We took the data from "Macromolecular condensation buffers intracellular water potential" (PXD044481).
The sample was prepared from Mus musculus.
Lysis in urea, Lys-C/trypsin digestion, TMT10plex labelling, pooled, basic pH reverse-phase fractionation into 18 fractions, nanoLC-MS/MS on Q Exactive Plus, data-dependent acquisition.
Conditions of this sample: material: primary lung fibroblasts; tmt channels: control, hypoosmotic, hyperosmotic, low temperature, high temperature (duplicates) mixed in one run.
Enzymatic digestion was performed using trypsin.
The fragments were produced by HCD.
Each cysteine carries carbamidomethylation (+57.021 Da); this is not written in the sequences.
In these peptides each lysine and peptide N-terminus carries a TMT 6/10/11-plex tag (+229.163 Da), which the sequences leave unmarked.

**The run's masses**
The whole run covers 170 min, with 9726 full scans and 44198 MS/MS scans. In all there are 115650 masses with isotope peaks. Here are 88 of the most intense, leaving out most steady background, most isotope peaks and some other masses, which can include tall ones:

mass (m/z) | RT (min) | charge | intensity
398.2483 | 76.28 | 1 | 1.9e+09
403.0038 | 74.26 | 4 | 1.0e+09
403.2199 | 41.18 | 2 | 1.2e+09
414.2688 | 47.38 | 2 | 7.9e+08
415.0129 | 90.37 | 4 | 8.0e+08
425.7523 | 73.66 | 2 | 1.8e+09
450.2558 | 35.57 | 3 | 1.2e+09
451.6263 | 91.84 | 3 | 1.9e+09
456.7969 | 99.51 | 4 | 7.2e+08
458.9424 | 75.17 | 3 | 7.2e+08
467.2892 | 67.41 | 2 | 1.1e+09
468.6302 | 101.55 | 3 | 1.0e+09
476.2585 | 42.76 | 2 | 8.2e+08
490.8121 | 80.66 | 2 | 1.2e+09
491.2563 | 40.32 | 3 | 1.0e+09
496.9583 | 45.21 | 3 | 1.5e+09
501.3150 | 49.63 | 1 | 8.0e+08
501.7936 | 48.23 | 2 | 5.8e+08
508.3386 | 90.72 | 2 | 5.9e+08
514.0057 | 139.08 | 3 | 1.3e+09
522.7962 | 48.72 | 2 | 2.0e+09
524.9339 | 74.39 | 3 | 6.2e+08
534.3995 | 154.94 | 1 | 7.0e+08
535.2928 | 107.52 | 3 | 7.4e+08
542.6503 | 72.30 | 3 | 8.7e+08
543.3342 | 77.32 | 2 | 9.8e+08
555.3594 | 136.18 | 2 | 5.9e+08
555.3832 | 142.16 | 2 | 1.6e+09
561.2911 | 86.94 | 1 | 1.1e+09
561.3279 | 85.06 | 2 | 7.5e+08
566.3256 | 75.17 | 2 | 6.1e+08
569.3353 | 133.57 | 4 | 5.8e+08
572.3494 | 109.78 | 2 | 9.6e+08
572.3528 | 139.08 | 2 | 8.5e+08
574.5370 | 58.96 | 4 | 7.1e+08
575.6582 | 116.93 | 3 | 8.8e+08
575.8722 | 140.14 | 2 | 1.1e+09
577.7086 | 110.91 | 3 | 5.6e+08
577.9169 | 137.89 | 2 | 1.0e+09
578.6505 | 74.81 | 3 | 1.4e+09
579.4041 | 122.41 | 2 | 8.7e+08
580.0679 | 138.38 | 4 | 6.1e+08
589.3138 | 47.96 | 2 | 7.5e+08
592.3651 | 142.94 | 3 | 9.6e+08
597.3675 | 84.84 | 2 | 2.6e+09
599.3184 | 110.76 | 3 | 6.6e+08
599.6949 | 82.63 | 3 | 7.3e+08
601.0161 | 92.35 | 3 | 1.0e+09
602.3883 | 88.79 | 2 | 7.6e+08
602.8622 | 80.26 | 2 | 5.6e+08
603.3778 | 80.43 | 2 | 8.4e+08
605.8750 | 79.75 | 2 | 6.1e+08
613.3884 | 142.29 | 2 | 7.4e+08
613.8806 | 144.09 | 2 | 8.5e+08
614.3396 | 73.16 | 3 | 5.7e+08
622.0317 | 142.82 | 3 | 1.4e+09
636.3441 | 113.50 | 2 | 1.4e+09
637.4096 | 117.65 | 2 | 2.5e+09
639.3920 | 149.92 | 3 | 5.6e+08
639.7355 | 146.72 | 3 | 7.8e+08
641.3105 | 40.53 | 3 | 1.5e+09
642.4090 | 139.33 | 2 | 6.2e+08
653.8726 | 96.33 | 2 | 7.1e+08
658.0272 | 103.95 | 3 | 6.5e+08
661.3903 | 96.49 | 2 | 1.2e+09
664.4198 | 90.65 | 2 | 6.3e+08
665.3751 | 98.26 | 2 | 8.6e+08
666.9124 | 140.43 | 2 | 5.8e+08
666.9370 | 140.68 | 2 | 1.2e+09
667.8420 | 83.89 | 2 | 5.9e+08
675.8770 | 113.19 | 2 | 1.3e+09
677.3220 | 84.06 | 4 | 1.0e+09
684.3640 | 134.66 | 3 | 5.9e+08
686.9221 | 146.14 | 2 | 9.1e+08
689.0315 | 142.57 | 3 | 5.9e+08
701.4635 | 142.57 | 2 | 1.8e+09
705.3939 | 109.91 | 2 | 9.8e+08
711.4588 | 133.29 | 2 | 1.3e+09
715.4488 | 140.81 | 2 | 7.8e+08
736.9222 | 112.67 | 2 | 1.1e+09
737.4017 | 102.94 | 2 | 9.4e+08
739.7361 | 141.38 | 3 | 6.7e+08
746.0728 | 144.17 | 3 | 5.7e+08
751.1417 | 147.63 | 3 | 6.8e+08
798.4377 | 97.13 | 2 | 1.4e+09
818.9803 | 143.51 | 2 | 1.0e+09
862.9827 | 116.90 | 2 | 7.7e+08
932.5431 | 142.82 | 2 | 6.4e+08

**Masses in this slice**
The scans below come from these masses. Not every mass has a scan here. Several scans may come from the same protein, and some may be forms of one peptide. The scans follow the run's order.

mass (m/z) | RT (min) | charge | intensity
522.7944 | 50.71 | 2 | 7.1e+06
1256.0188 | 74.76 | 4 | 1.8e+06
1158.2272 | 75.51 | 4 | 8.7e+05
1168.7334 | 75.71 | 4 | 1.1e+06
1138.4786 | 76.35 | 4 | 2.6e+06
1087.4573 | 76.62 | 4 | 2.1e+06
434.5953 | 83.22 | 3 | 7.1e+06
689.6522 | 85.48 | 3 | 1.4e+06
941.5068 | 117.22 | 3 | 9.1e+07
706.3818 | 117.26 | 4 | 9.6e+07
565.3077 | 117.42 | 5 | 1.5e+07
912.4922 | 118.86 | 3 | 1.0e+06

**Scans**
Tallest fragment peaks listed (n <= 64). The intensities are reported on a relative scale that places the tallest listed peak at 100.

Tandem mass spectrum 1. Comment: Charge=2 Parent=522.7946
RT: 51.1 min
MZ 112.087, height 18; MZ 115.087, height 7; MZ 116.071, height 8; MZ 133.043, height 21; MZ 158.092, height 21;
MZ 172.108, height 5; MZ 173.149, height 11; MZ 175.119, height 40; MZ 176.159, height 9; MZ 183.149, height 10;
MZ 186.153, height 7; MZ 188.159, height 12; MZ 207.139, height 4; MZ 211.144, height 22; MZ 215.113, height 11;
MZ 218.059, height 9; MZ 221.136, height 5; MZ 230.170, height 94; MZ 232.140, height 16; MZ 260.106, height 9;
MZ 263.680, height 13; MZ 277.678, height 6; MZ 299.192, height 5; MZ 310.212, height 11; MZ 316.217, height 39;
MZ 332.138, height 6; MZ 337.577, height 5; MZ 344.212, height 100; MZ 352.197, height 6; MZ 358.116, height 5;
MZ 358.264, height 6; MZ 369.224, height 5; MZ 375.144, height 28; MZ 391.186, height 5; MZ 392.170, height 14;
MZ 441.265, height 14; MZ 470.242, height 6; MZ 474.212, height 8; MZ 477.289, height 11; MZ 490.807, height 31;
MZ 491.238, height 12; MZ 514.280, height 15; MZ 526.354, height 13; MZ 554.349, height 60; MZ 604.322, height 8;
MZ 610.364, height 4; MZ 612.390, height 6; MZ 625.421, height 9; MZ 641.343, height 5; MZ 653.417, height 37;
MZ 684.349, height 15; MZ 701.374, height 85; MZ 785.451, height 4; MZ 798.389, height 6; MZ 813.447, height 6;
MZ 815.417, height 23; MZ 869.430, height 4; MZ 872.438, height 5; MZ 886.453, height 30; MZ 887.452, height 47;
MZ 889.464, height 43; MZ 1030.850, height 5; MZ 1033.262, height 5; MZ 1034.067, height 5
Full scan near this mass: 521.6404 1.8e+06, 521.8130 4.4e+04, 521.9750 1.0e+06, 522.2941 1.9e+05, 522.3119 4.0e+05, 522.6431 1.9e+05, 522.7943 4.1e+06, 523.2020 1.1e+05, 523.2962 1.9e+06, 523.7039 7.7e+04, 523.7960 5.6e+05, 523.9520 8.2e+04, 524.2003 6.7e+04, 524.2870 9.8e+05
Annotated peaks: 175.119 -> y1 +R; 232.140 -> y2 +G; 392.170 -> y3 +C; 491.238 -> y4 +V; 604.322 -> y5 +L; 701.374 -> y6 +P; 344.212 -> b1 +N; 441.265 -> b2 +P; 554.349 -> b3 +L; 653.417 -> b4 +V; 813.447 -> b5 +C; 158.092 -> y1-NH3; 215.113 -> y2-NH3; 375.144 -> y3-NH3; 474.212 -> y4-NH3; 684.349 -> y6-NH3; 316.217 -> a1; 526.354 -> a3; 625.421 -> a4; 785.451 -> a5; 514.280 -> prec-NH3++; 183.149 -> int. PL-CO; 211.144 -> int. PL; 218.059 -> int. CG; 260.106 -> int. VC; 310.212 -> int. PLV; 470.242 -> int. PLVC; 112.087 -> immonium R-NH3; 133.043 -> immonium C(cam); 230.170 -> whole tag
Peptide: NPLVCGR (confidence 0.99)

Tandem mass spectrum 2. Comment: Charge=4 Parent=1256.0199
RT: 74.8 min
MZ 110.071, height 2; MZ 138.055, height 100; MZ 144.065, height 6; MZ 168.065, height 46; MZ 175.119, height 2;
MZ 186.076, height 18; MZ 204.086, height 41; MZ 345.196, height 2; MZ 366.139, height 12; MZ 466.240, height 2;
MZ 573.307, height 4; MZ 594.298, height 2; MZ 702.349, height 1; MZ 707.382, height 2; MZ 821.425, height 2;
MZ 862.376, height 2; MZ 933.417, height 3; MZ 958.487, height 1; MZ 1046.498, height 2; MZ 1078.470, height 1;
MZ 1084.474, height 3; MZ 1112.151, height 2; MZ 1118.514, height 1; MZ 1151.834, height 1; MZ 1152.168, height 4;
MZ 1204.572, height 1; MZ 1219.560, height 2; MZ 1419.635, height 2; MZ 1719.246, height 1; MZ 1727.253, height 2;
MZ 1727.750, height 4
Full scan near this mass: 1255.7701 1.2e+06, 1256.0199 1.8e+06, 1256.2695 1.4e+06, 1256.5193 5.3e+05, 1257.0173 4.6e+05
Annotated peaks: no assignments
Peptide: unassigned

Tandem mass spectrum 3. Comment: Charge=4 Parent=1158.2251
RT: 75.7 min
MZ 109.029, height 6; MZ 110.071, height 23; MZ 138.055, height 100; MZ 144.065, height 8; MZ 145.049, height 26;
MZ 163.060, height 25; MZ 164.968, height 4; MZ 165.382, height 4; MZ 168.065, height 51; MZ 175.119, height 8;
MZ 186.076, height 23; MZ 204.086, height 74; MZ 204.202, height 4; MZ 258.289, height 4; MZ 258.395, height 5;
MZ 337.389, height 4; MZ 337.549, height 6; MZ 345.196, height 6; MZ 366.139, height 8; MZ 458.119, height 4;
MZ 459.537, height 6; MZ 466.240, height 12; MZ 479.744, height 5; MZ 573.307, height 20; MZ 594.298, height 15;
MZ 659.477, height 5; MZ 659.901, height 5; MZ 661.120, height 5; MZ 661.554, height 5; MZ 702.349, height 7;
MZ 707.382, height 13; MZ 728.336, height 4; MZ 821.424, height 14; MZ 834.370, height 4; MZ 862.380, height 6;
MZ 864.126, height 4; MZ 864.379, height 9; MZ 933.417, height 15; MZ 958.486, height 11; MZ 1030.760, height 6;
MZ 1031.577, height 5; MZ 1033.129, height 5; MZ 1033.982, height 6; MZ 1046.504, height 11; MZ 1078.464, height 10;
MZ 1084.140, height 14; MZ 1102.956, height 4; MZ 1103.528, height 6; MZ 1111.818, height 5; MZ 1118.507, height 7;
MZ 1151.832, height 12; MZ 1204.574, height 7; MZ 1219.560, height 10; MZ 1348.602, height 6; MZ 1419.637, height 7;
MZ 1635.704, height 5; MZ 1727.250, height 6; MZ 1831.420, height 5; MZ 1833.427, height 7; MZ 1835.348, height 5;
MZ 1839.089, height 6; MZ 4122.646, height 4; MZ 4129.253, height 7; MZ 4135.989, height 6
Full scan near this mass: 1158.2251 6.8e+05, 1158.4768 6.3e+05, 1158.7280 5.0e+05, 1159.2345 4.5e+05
Annotated peaks: 175.119 -> y1 +R; 466.240 -> y4 +GSF; 594.298 -> y5 +Q; 707.382 -> y6 +I; 821.424 -> y7 +N; 958.486 -> y8 +H; 479.744 -> y8++; 1118.507 -> y9 +C; 1219.560 -> y10 +T; 1348.602 -> y11 +E; 1419.637 -> y12 +A; 1635.704 -> y14 +SE; 1102.956 -> y19++; 345.196 -> b1 +D; 573.307 -> b3 +LD; 702.349 -> b4 +E; 862.380 -> b5 +C; 933.417 -> b6 +A; 1046.504 -> b7 +L; 1103.528 -> b8 +G; 1204.574 -> b9 +T; 728.336 -> b11++ +HN; 138.055 -> ox HexNAc fragment; 144.065 -> ox HexNAc fragment; 168.065 -> ox HexNAc-2H2O; 186.076 -> ox HexNAc-H2O; 204.086 -> ox HexNAc; 366.139 -> ox HexHexNAc; 864.126 -> Y1++++; 1084.140 -> Y0+++; 1151.832 -> Y1+++; 1727.250 -> Y1++; 110.071 -> immonium H; 864.379 -> Y1++++ isotope
Peptide: DLDECALGTHN(+1378.48)CSEAETCHNIQGSFR as its M+1 isotope (confidence 0.90)

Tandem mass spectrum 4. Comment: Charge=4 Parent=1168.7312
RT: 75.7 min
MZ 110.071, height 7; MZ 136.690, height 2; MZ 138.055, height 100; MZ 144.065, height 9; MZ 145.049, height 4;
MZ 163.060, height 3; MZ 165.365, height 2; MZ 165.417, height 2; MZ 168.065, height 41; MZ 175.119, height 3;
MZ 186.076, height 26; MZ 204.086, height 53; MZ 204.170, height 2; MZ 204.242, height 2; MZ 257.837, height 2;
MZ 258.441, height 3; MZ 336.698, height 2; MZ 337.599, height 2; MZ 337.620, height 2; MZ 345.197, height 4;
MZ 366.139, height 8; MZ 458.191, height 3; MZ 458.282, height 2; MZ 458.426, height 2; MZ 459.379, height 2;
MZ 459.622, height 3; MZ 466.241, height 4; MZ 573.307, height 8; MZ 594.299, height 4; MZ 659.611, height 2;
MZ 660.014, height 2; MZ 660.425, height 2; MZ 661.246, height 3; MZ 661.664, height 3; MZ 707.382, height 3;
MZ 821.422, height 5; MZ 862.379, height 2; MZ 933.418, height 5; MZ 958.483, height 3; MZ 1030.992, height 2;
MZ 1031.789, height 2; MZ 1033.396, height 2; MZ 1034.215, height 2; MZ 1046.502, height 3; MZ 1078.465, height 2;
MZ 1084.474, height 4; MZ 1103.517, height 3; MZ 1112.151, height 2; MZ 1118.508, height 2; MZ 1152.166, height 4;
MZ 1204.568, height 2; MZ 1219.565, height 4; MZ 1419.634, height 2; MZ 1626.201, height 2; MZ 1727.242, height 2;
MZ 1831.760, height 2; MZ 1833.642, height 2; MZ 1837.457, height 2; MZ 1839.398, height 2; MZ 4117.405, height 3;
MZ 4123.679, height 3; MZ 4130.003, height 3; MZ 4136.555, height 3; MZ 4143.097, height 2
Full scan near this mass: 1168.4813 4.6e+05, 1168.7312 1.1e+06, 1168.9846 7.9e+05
Annotated peaks: no assignments
Peptide: no reliable match

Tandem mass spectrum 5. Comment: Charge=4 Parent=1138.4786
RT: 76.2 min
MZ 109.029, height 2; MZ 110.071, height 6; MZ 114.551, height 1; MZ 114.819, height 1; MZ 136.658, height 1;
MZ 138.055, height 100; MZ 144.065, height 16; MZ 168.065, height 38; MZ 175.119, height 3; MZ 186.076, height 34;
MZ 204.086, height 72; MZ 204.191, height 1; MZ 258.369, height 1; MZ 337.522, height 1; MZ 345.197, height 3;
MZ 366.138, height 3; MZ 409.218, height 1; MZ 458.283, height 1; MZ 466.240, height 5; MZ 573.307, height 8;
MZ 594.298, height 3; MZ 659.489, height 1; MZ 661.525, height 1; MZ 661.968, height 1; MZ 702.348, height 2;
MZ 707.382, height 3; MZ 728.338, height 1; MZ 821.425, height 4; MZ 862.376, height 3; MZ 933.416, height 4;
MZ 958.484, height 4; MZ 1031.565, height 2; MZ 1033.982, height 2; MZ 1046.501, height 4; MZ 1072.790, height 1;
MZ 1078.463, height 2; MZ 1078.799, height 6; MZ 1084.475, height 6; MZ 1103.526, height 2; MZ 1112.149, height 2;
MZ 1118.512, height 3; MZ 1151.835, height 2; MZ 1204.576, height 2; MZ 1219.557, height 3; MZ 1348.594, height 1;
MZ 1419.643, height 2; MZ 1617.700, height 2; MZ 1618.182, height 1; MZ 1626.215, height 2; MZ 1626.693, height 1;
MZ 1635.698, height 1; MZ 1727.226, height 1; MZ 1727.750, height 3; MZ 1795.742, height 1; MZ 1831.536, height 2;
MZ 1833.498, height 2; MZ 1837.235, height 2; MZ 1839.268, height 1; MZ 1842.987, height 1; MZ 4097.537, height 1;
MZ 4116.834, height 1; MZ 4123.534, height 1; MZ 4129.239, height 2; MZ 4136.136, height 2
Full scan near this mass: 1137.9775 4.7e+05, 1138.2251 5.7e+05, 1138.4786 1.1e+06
Annotated peaks: no assignments
Peptide: unassigned

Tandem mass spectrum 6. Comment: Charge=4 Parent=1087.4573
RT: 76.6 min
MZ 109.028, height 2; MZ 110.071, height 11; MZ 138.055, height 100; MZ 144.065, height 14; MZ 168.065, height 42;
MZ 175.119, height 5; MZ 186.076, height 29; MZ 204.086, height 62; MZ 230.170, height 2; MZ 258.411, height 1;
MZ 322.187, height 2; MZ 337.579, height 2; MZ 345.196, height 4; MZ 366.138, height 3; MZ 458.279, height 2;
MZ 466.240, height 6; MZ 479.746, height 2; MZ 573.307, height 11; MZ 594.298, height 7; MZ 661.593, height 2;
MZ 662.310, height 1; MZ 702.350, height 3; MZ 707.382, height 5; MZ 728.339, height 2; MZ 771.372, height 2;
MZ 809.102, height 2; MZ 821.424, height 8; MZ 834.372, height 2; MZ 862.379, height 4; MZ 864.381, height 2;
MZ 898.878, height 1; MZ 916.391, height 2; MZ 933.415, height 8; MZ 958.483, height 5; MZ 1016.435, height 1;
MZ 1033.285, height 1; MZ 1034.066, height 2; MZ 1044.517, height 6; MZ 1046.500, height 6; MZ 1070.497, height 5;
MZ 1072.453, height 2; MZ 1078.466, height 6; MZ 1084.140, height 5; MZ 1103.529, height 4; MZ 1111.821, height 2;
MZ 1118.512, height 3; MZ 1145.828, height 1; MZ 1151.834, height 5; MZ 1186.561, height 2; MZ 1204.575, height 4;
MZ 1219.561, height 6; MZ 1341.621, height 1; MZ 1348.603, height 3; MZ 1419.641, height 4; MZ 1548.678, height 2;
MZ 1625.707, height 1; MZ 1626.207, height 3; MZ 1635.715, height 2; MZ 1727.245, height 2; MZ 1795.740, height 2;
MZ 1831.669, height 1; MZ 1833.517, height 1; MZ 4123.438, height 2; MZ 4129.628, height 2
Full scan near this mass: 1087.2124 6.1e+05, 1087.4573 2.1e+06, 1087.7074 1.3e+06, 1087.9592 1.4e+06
Annotated peaks: 175.119 -> y1 +R; 322.187 -> y2 +F; 466.240 -> y4 +GS; 594.298 -> y5 +Q; 707.382 -> y6 +I; 821.424 -> y7 +N; 958.483 -> y8 +H; 479.746 -> y8++; 1118.512 -> y9 +C; 1219.561 -> y10 +T; 1348.603 -> y11 +E; 1419.641 -> y12 +A; 1548.678 -> y13 +E; 1635.715 -> y14 +S; 1795.740 -> y15 +C; 345.196 -> b1 +D; 458.279 -> b2 +L; 573.307 -> b3 +D; 702.350 -> b4 +E; 862.379 -> b5 +C; 933.415 -> b6 +A; 1046.500 -> b7 +L; 1103.529 -> b8 +G; 1204.575 -> b9 +T; 1341.621 -> b10 +H; 728.339 -> b11++ +N; 916.391 -> b14++ +CSE; 1016.435 -> b16++ +AE; 1186.561 -> b9-H2O; 662.310 -> b10-H2O++; 138.055 -> ox HexNAc fragment; 144.065 -> ox HexNAc fragment; 168.065 -> ox HexNAc-2H2O; 186.076 -> ox HexNAc-H2O; 204.086 -> ox HexNAc; 366.138 -> ox HexHexNAc; 1084.140 -> Y0+++; 1151.834 -> Y1+++; 1625.707 -> Y0++; 1727.245 -> Y1++; 110.071 -> immonium H; 230.170 -> whole tag; 1626.207 -> Y0++ isotope
Peptide: DLDECALGTHN(+1095.40)CSEAETCHNIQGSFR as its M+1 isotope (confidence 0.90)

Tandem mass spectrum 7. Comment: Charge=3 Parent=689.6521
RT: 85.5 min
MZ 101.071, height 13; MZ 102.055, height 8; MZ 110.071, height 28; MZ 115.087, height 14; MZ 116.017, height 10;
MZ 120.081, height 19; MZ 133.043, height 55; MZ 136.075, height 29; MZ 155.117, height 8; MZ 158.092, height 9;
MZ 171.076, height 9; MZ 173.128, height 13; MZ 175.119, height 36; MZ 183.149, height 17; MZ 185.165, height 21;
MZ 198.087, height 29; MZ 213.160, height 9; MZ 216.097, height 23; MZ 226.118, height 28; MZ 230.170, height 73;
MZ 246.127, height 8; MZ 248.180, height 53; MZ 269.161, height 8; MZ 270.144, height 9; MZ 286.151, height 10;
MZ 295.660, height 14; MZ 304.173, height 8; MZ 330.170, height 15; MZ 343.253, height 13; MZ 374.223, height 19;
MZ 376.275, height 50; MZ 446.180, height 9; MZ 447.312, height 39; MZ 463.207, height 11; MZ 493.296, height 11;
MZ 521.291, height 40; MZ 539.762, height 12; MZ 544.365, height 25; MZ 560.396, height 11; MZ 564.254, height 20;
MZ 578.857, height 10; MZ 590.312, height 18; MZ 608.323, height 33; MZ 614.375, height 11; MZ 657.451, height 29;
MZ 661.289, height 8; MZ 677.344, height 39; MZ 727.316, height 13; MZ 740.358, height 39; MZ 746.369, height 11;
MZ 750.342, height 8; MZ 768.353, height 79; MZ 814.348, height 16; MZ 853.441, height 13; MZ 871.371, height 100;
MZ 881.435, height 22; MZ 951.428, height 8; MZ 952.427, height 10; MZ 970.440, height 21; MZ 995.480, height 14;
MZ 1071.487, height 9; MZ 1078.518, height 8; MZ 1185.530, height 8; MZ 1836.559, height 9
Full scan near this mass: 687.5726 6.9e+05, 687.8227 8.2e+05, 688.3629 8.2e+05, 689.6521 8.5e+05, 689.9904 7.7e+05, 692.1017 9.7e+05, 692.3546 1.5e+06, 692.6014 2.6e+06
Annotated peaks: 175.119 -> y1 +R; 463.207 -> y3 +CQ; 564.254 -> y4 +T; 727.316 -> y5 +Y; 814.348 -> y6 +S; 871.371 -> y7 +G; 970.440 -> y8 +V; 1071.487 -> y9 +T; 1185.530 -> y10 +N; 374.223 -> b2 +SG; 521.291 -> b3 +F; 608.323 -> b4 +S; 768.353 -> b5 +C; 881.435 -> b6 +I; 995.480 -> b7 +N; 158.092 -> y1-NH3; 286.151 -> y2-NH3; 446.180 -> y3-NH3; 952.427 -> y8-H2O; 590.312 -> b4-H2O; 750.342 -> b5-H2O; 1078.518 -> b8-H2O; 493.296 -> a3; 740.358 -> a5; 853.441 -> a6; 198.087 -> int. NT-H2O; 216.097 -> int. NT; 101.071 -> immonium Q; 120.081 -> immonium F; 133.043 -> immonium C(cam); 136.075 -> immonium Y; 230.170 -> whole tag
Peptide: SGFSCINTVGSYTCQR as its M+1 isotope (confidence 0.90)

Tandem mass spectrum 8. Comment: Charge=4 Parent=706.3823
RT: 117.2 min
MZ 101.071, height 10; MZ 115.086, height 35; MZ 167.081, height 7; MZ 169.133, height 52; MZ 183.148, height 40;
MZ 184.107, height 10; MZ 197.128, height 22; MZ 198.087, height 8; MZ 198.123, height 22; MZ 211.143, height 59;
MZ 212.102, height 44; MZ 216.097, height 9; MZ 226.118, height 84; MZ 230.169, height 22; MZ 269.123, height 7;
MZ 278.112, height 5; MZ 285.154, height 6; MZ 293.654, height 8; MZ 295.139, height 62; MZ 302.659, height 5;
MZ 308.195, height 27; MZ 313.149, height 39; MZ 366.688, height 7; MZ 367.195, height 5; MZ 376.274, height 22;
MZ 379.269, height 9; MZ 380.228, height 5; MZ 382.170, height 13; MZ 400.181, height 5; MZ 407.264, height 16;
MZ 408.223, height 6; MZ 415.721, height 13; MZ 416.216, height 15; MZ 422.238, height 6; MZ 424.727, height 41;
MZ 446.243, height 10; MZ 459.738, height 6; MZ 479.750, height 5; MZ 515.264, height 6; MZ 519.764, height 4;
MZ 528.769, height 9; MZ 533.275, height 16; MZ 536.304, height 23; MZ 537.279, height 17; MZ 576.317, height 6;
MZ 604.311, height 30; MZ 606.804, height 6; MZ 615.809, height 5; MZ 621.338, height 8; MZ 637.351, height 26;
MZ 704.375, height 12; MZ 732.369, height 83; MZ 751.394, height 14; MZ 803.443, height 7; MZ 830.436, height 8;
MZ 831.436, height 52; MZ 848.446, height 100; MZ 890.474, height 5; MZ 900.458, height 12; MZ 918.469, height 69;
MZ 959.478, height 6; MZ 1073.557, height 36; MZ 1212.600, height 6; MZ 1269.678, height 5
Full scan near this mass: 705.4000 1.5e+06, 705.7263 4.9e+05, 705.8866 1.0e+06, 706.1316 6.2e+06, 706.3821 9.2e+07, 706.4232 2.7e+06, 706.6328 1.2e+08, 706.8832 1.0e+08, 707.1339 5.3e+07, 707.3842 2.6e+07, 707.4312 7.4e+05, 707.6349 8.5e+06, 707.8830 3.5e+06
Annotated peaks: 376.274 -> y1 +K; 536.304 -> y2 +C; 637.351 -> y3 +T; 751.394 -> y4 +N; 848.446 -> y5 +P; 424.727 -> y5++; 1073.557 -> y7 +PQ; 537.279 -> y7++; 1269.678 -> y9 +PV; 446.243 -> b2 +SE; 533.275 -> b3 +S; 604.311 -> b4 +A; 732.369 -> b5 +Q; 831.436 -> b6 +V; 918.469 -> b7 +S; 367.195 -> y4-H2O++; 830.436 -> y5-H2O; 415.721 -> y5-H2O++; 416.216 -> y5-NH3++; 959.478 -> y6-NH3; 479.750 -> y6-H2O++; 528.769 -> y7-NH3++; 515.264 -> b3-H2O; 900.458 -> b7-H2O; 1212.600 -> b10-H2O; 576.317 -> a4; 704.375 -> a5; 803.443 -> a6; 890.474 -> a7; 169.133 -> int. PV-CO; 183.148 -> int. IP-CO; 184.107 -> int. PN-CO; 197.128 -> int. PV; 198.087 -> int. NT-H2O; 198.123 -> int. PQ-CO; 211.143 -> int. IP; 212.102 -> int. PN; 216.097 -> int. NT; 226.118 -> int. PQ; 295.139 -> int. PNT-H2O; 308.195 -> int. PLP; 313.149 -> int. PNT; 400.181 -> int. SPNT; 407.264 -> int. PLPV; 422.238 -> int. PVPQ; 101.071 -> immonium Q; 230.169 -> whole tag
Peptide: SESAQVSPNTIPLPVPQPNTCK (confidence 0.99)

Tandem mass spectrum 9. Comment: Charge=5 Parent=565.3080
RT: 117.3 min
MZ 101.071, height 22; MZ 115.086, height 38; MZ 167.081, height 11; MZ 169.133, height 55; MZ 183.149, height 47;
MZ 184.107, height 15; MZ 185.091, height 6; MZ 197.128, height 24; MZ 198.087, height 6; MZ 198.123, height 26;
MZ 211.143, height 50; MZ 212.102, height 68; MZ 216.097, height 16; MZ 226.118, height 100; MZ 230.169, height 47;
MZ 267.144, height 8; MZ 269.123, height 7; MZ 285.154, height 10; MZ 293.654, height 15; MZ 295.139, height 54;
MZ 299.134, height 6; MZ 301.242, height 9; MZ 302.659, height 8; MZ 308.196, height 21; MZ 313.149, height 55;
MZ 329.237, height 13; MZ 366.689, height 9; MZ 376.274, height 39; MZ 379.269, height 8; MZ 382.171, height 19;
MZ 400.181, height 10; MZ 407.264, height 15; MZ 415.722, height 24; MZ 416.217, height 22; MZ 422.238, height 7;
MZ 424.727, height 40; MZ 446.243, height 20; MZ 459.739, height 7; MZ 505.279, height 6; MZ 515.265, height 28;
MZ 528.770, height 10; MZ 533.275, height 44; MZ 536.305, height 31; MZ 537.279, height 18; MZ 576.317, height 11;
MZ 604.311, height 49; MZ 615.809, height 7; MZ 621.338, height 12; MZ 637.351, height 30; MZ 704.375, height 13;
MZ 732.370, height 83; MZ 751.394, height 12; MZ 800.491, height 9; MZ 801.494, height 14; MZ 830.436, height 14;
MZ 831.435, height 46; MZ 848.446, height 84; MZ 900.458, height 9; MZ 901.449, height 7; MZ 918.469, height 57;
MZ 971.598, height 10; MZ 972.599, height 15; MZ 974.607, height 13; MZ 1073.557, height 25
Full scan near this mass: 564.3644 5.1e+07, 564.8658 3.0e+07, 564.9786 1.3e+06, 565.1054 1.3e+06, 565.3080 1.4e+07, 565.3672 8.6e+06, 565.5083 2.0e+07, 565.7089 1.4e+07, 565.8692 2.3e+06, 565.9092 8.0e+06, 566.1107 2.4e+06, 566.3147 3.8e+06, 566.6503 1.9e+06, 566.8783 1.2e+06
The same neutral mass as scan 8, at another charge and at about the same time. Shared peaks include scan 8's y1, y2, y3, y4, y5, y5++, y7 and y7++.
Annotated peaks: 376.274 -> y1 +K; 536.305 -> y2 +C; 637.351 -> y3 +T; 751.394 -> y4 +N; 848.446 -> y5 +P; 424.727 -> y5++; 1073.557 -> y7 +PQ; 537.279 -> y7++; 446.243 -> b2 +SE; 533.275 -> b3 +S; 604.311 -> b4 +A; 732.370 -> b5 +Q; 831.435 -> b6 +V; 918.469 -> b7 +S; 830.436 -> y5-H2O; 415.722 -> y5-H2O++; 416.217 -> y5-NH3++; 528.770 -> y7-NH3++; 515.265 -> b3-H2O; 900.458 -> b7-H2O; 901.449 -> b7-NH3; 505.279 -> a3; 576.317 -> a4; 704.375 -> a5; 167.081 -> int. SP-H2O; 169.133 -> int. PV-CO; 183.149 -> int. IP-CO; 184.107 -> int. PN-CO; 185.091 -> int. SP; 197.128 -> int. PV; 198.087 -> int. NT-H2O; 198.123 -> int. PQ-CO; 211.143 -> int. IP; 212.102 -> int. PN; 216.097 -> int. NT; 226.118 -> int. PQ; 295.139 -> int. PNT-H2O; 299.134 -> int. SPN; 308.196 -> int. PLP; 313.149 -> int. PNT; 400.181 -> int. SPNT; 407.264 -> int. PLPV; 422.238 -> int. PVPQ; 101.071 -> immonium Q; 230.169 -> whole tag
Peptide: SESAQVSPNTIPLPVPQPNTCK (confidence 0.99)

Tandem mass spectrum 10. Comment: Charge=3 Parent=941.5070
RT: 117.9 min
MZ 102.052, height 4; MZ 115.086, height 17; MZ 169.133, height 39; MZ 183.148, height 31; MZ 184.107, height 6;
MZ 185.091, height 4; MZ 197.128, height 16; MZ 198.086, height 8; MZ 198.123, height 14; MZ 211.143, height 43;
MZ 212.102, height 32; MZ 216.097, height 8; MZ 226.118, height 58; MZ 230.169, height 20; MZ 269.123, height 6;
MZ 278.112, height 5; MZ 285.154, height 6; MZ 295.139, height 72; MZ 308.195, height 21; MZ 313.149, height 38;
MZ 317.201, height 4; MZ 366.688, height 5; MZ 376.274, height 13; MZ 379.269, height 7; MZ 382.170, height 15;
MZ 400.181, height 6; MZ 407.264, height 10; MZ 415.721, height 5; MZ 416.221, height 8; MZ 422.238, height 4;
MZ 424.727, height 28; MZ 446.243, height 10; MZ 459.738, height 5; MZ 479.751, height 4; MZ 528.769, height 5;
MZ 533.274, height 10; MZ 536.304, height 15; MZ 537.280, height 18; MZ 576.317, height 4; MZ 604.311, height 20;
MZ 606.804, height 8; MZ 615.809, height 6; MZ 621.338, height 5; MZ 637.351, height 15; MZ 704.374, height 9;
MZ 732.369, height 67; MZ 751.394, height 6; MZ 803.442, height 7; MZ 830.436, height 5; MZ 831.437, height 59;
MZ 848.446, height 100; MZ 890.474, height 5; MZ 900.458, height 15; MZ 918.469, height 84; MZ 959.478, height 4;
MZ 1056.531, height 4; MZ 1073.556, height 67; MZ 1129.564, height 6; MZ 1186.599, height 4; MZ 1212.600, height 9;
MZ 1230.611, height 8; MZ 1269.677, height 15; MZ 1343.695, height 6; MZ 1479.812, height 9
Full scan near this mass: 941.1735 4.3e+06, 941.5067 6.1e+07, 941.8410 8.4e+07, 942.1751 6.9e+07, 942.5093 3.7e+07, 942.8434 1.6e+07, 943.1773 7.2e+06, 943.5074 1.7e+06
Same neutral mass as scan 8, at another charge. Recurring here: that scan's y2, y3, y4, y5, y5++, y7, y7++ and y9.
Annotated peaks: 376.274 -> y1 +K; 536.304 -> y2 +C; 637.351 -> y3 +T; 751.394 -> y4 +N; 848.446 -> y5 +P; 424.727 -> y5++; 1073.556 -> y7 +PQ; 537.280 -> y7++; 1269.677 -> y9 +PV; 1479.812 -> y11 +PL; 317.201 -> b1 +S; 446.243 -> b2 +E; 533.274 -> b3 +S; 604.311 -> b4 +A; 732.369 -> b5 +Q; 831.437 -> b6 +V; 918.469 -> b7 +S; 1129.564 -> b9 +PN; 1230.611 -> b10 +T; 1343.695 -> b11 +I; 830.436 -> y5-H2O; 415.721 -> y5-H2O++; 959.478 -> y6-NH3; 479.751 -> y6-H2O++; 1056.531 -> y7-NH3; 528.769 -> y7-NH3++; 900.458 -> b7-H2O; 1212.600 -> b10-H2O; 576.317 -> a4; 704.374 -> a5; 803.442 -> a6; 890.474 -> a7; 169.133 -> int. PV-CO; 183.148 -> int. IP-CO; 184.107 -> int. PN-CO; 185.091 -> int. SP; 197.128 -> int. PV; 198.086 -> int. NT-H2O; 198.123 -> int. PQ-CO; 211.143 -> int. IP; 212.102 -> int. PN; 216.097 -> int. NT; 226.118 -> int. PQ; 295.139 -> int. PNT-H2O; 308.195 -> int. PLP; 313.149 -> int. PNT; 400.181 -> int. SPNT; 407.264 -> int. PLPV; 422.238 -> int. PVPQ; 230.169 -> whole tag
Peptide: SESAQVSPNTIPLPVPQPNTCK (confidence 0.99)

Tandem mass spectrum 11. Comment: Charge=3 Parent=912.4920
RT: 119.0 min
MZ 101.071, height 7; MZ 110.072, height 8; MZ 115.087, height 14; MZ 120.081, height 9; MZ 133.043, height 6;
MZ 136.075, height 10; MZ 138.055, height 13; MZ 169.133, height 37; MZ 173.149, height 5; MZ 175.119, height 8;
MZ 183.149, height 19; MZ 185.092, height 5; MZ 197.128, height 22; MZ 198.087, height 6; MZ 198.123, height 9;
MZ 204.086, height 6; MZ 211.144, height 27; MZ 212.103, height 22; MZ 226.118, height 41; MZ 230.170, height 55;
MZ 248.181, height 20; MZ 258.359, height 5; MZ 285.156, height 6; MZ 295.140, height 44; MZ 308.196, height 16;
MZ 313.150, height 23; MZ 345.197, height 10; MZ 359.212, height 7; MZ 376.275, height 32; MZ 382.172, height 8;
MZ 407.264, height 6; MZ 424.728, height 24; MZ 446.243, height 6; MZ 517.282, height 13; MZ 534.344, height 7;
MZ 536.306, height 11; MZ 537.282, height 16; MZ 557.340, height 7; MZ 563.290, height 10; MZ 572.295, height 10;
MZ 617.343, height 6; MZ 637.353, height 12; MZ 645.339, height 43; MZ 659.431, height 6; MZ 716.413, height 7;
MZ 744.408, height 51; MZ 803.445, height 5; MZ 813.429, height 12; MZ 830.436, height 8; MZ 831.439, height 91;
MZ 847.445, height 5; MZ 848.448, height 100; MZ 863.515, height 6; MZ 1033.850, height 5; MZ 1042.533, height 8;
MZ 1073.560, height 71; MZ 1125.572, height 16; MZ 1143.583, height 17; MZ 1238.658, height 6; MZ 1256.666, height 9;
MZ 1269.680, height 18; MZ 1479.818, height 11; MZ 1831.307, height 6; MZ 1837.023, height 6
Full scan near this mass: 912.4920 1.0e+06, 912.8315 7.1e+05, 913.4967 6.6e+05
Against scan 10, the neutral mass is about 87.04 Da lighter. Recurring here: that scan's y2, y3, y5, y5++, y7, y7++, y9 and y11. Shifted by that mass: scan 10's b5 to 645.339 (b4 here), b6 to 744.408 (b5 here), b7 to 831.439 (b6 here), b9 to 1042.533 (b8 here), b10 to 1143.583 (b9 here).
Annotated peaks: 376.275 -> y1 +K; 536.306 -> y2 +C; 637.353 -> y3 +T; 848.448 -> y5 +PN; 424.728 -> y5++; 1073.560 -> y7 +PQ; 537.282 -> y7++; 1269.680 -> y9 +PV; 1479.818 -> y11 +PL; 359.212 -> b1 +E; 446.243 -> b2 +S; 517.282 -> b3 +A; 645.339 -> b4 +Q; 744.408 -> b5 +V; 831.439 -> b6 +S; 1042.533 -> b8 +PN; 1143.583 -> b9 +T; 1256.666 -> b10 +I; 830.436 -> y5-H2O; 813.429 -> b6-H2O; 1125.572 -> b9-H2O; 1238.658 -> b10-H2O; 617.343 -> a4; 716.413 -> a5; 803.445 -> a6; 169.133 -> int. PV-CO; 183.149 -> int. IP-CO; 185.092 -> int. SP; 197.128 -> int. PV; 198.123 -> int. PQ-CO; 211.144 -> int. IP; 212.103 -> int. PN; 226.118 -> int. PQ; 295.140 -> int. PNT-H2O; 308.196 -> int. PLP; 313.150 -> int. PNT; 407.264 -> int. PLPV; 101.071 -> immonium Q; 133.043 -> immonium C(cam); 230.170 -> whole tag
Peptide: ESAQVSPNTIPLPVPQPNTCK (confidence 0.90)

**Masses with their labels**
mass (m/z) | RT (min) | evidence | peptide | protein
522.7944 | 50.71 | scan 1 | NPLVCGR | Fbln2
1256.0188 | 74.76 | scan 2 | not assigned | -
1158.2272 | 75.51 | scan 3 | DLDECALGTHN(+1378.48)CSEAETCHNIQGSFR as its M+1 isotope | Fbln2
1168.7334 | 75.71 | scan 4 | not assigned | -
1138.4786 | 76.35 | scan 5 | not assigned | -
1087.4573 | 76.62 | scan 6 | DLDECALGTHN(+1095.40)CSEAETCHNIQGSFR as its M+1 isotope | Fbln2
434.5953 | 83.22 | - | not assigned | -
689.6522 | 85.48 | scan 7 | SGFSCINTVGSYTCQR as its M+1 isotope | Fbln2
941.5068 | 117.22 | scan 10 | SESAQVSPNTIPLPVPQPNTCK | Fbln2
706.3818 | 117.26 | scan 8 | SESAQVSPNTIPLPVPQPNTCK | Fbln2
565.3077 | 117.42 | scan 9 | SESAQVSPNTIPLPVPQPNTCK | Fbln2
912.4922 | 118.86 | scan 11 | ESAQVSPNTIPLPVPQPNTCK | Fbln2

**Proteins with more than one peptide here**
- Scans 1, 3, 6, 7, 8, 9, 10 and 11: 5 peptides of Fibulin-2 (Fbln2, P37889). These scans cover residues 653-674, 860-882 and 1062-1087 of its 1221 residues.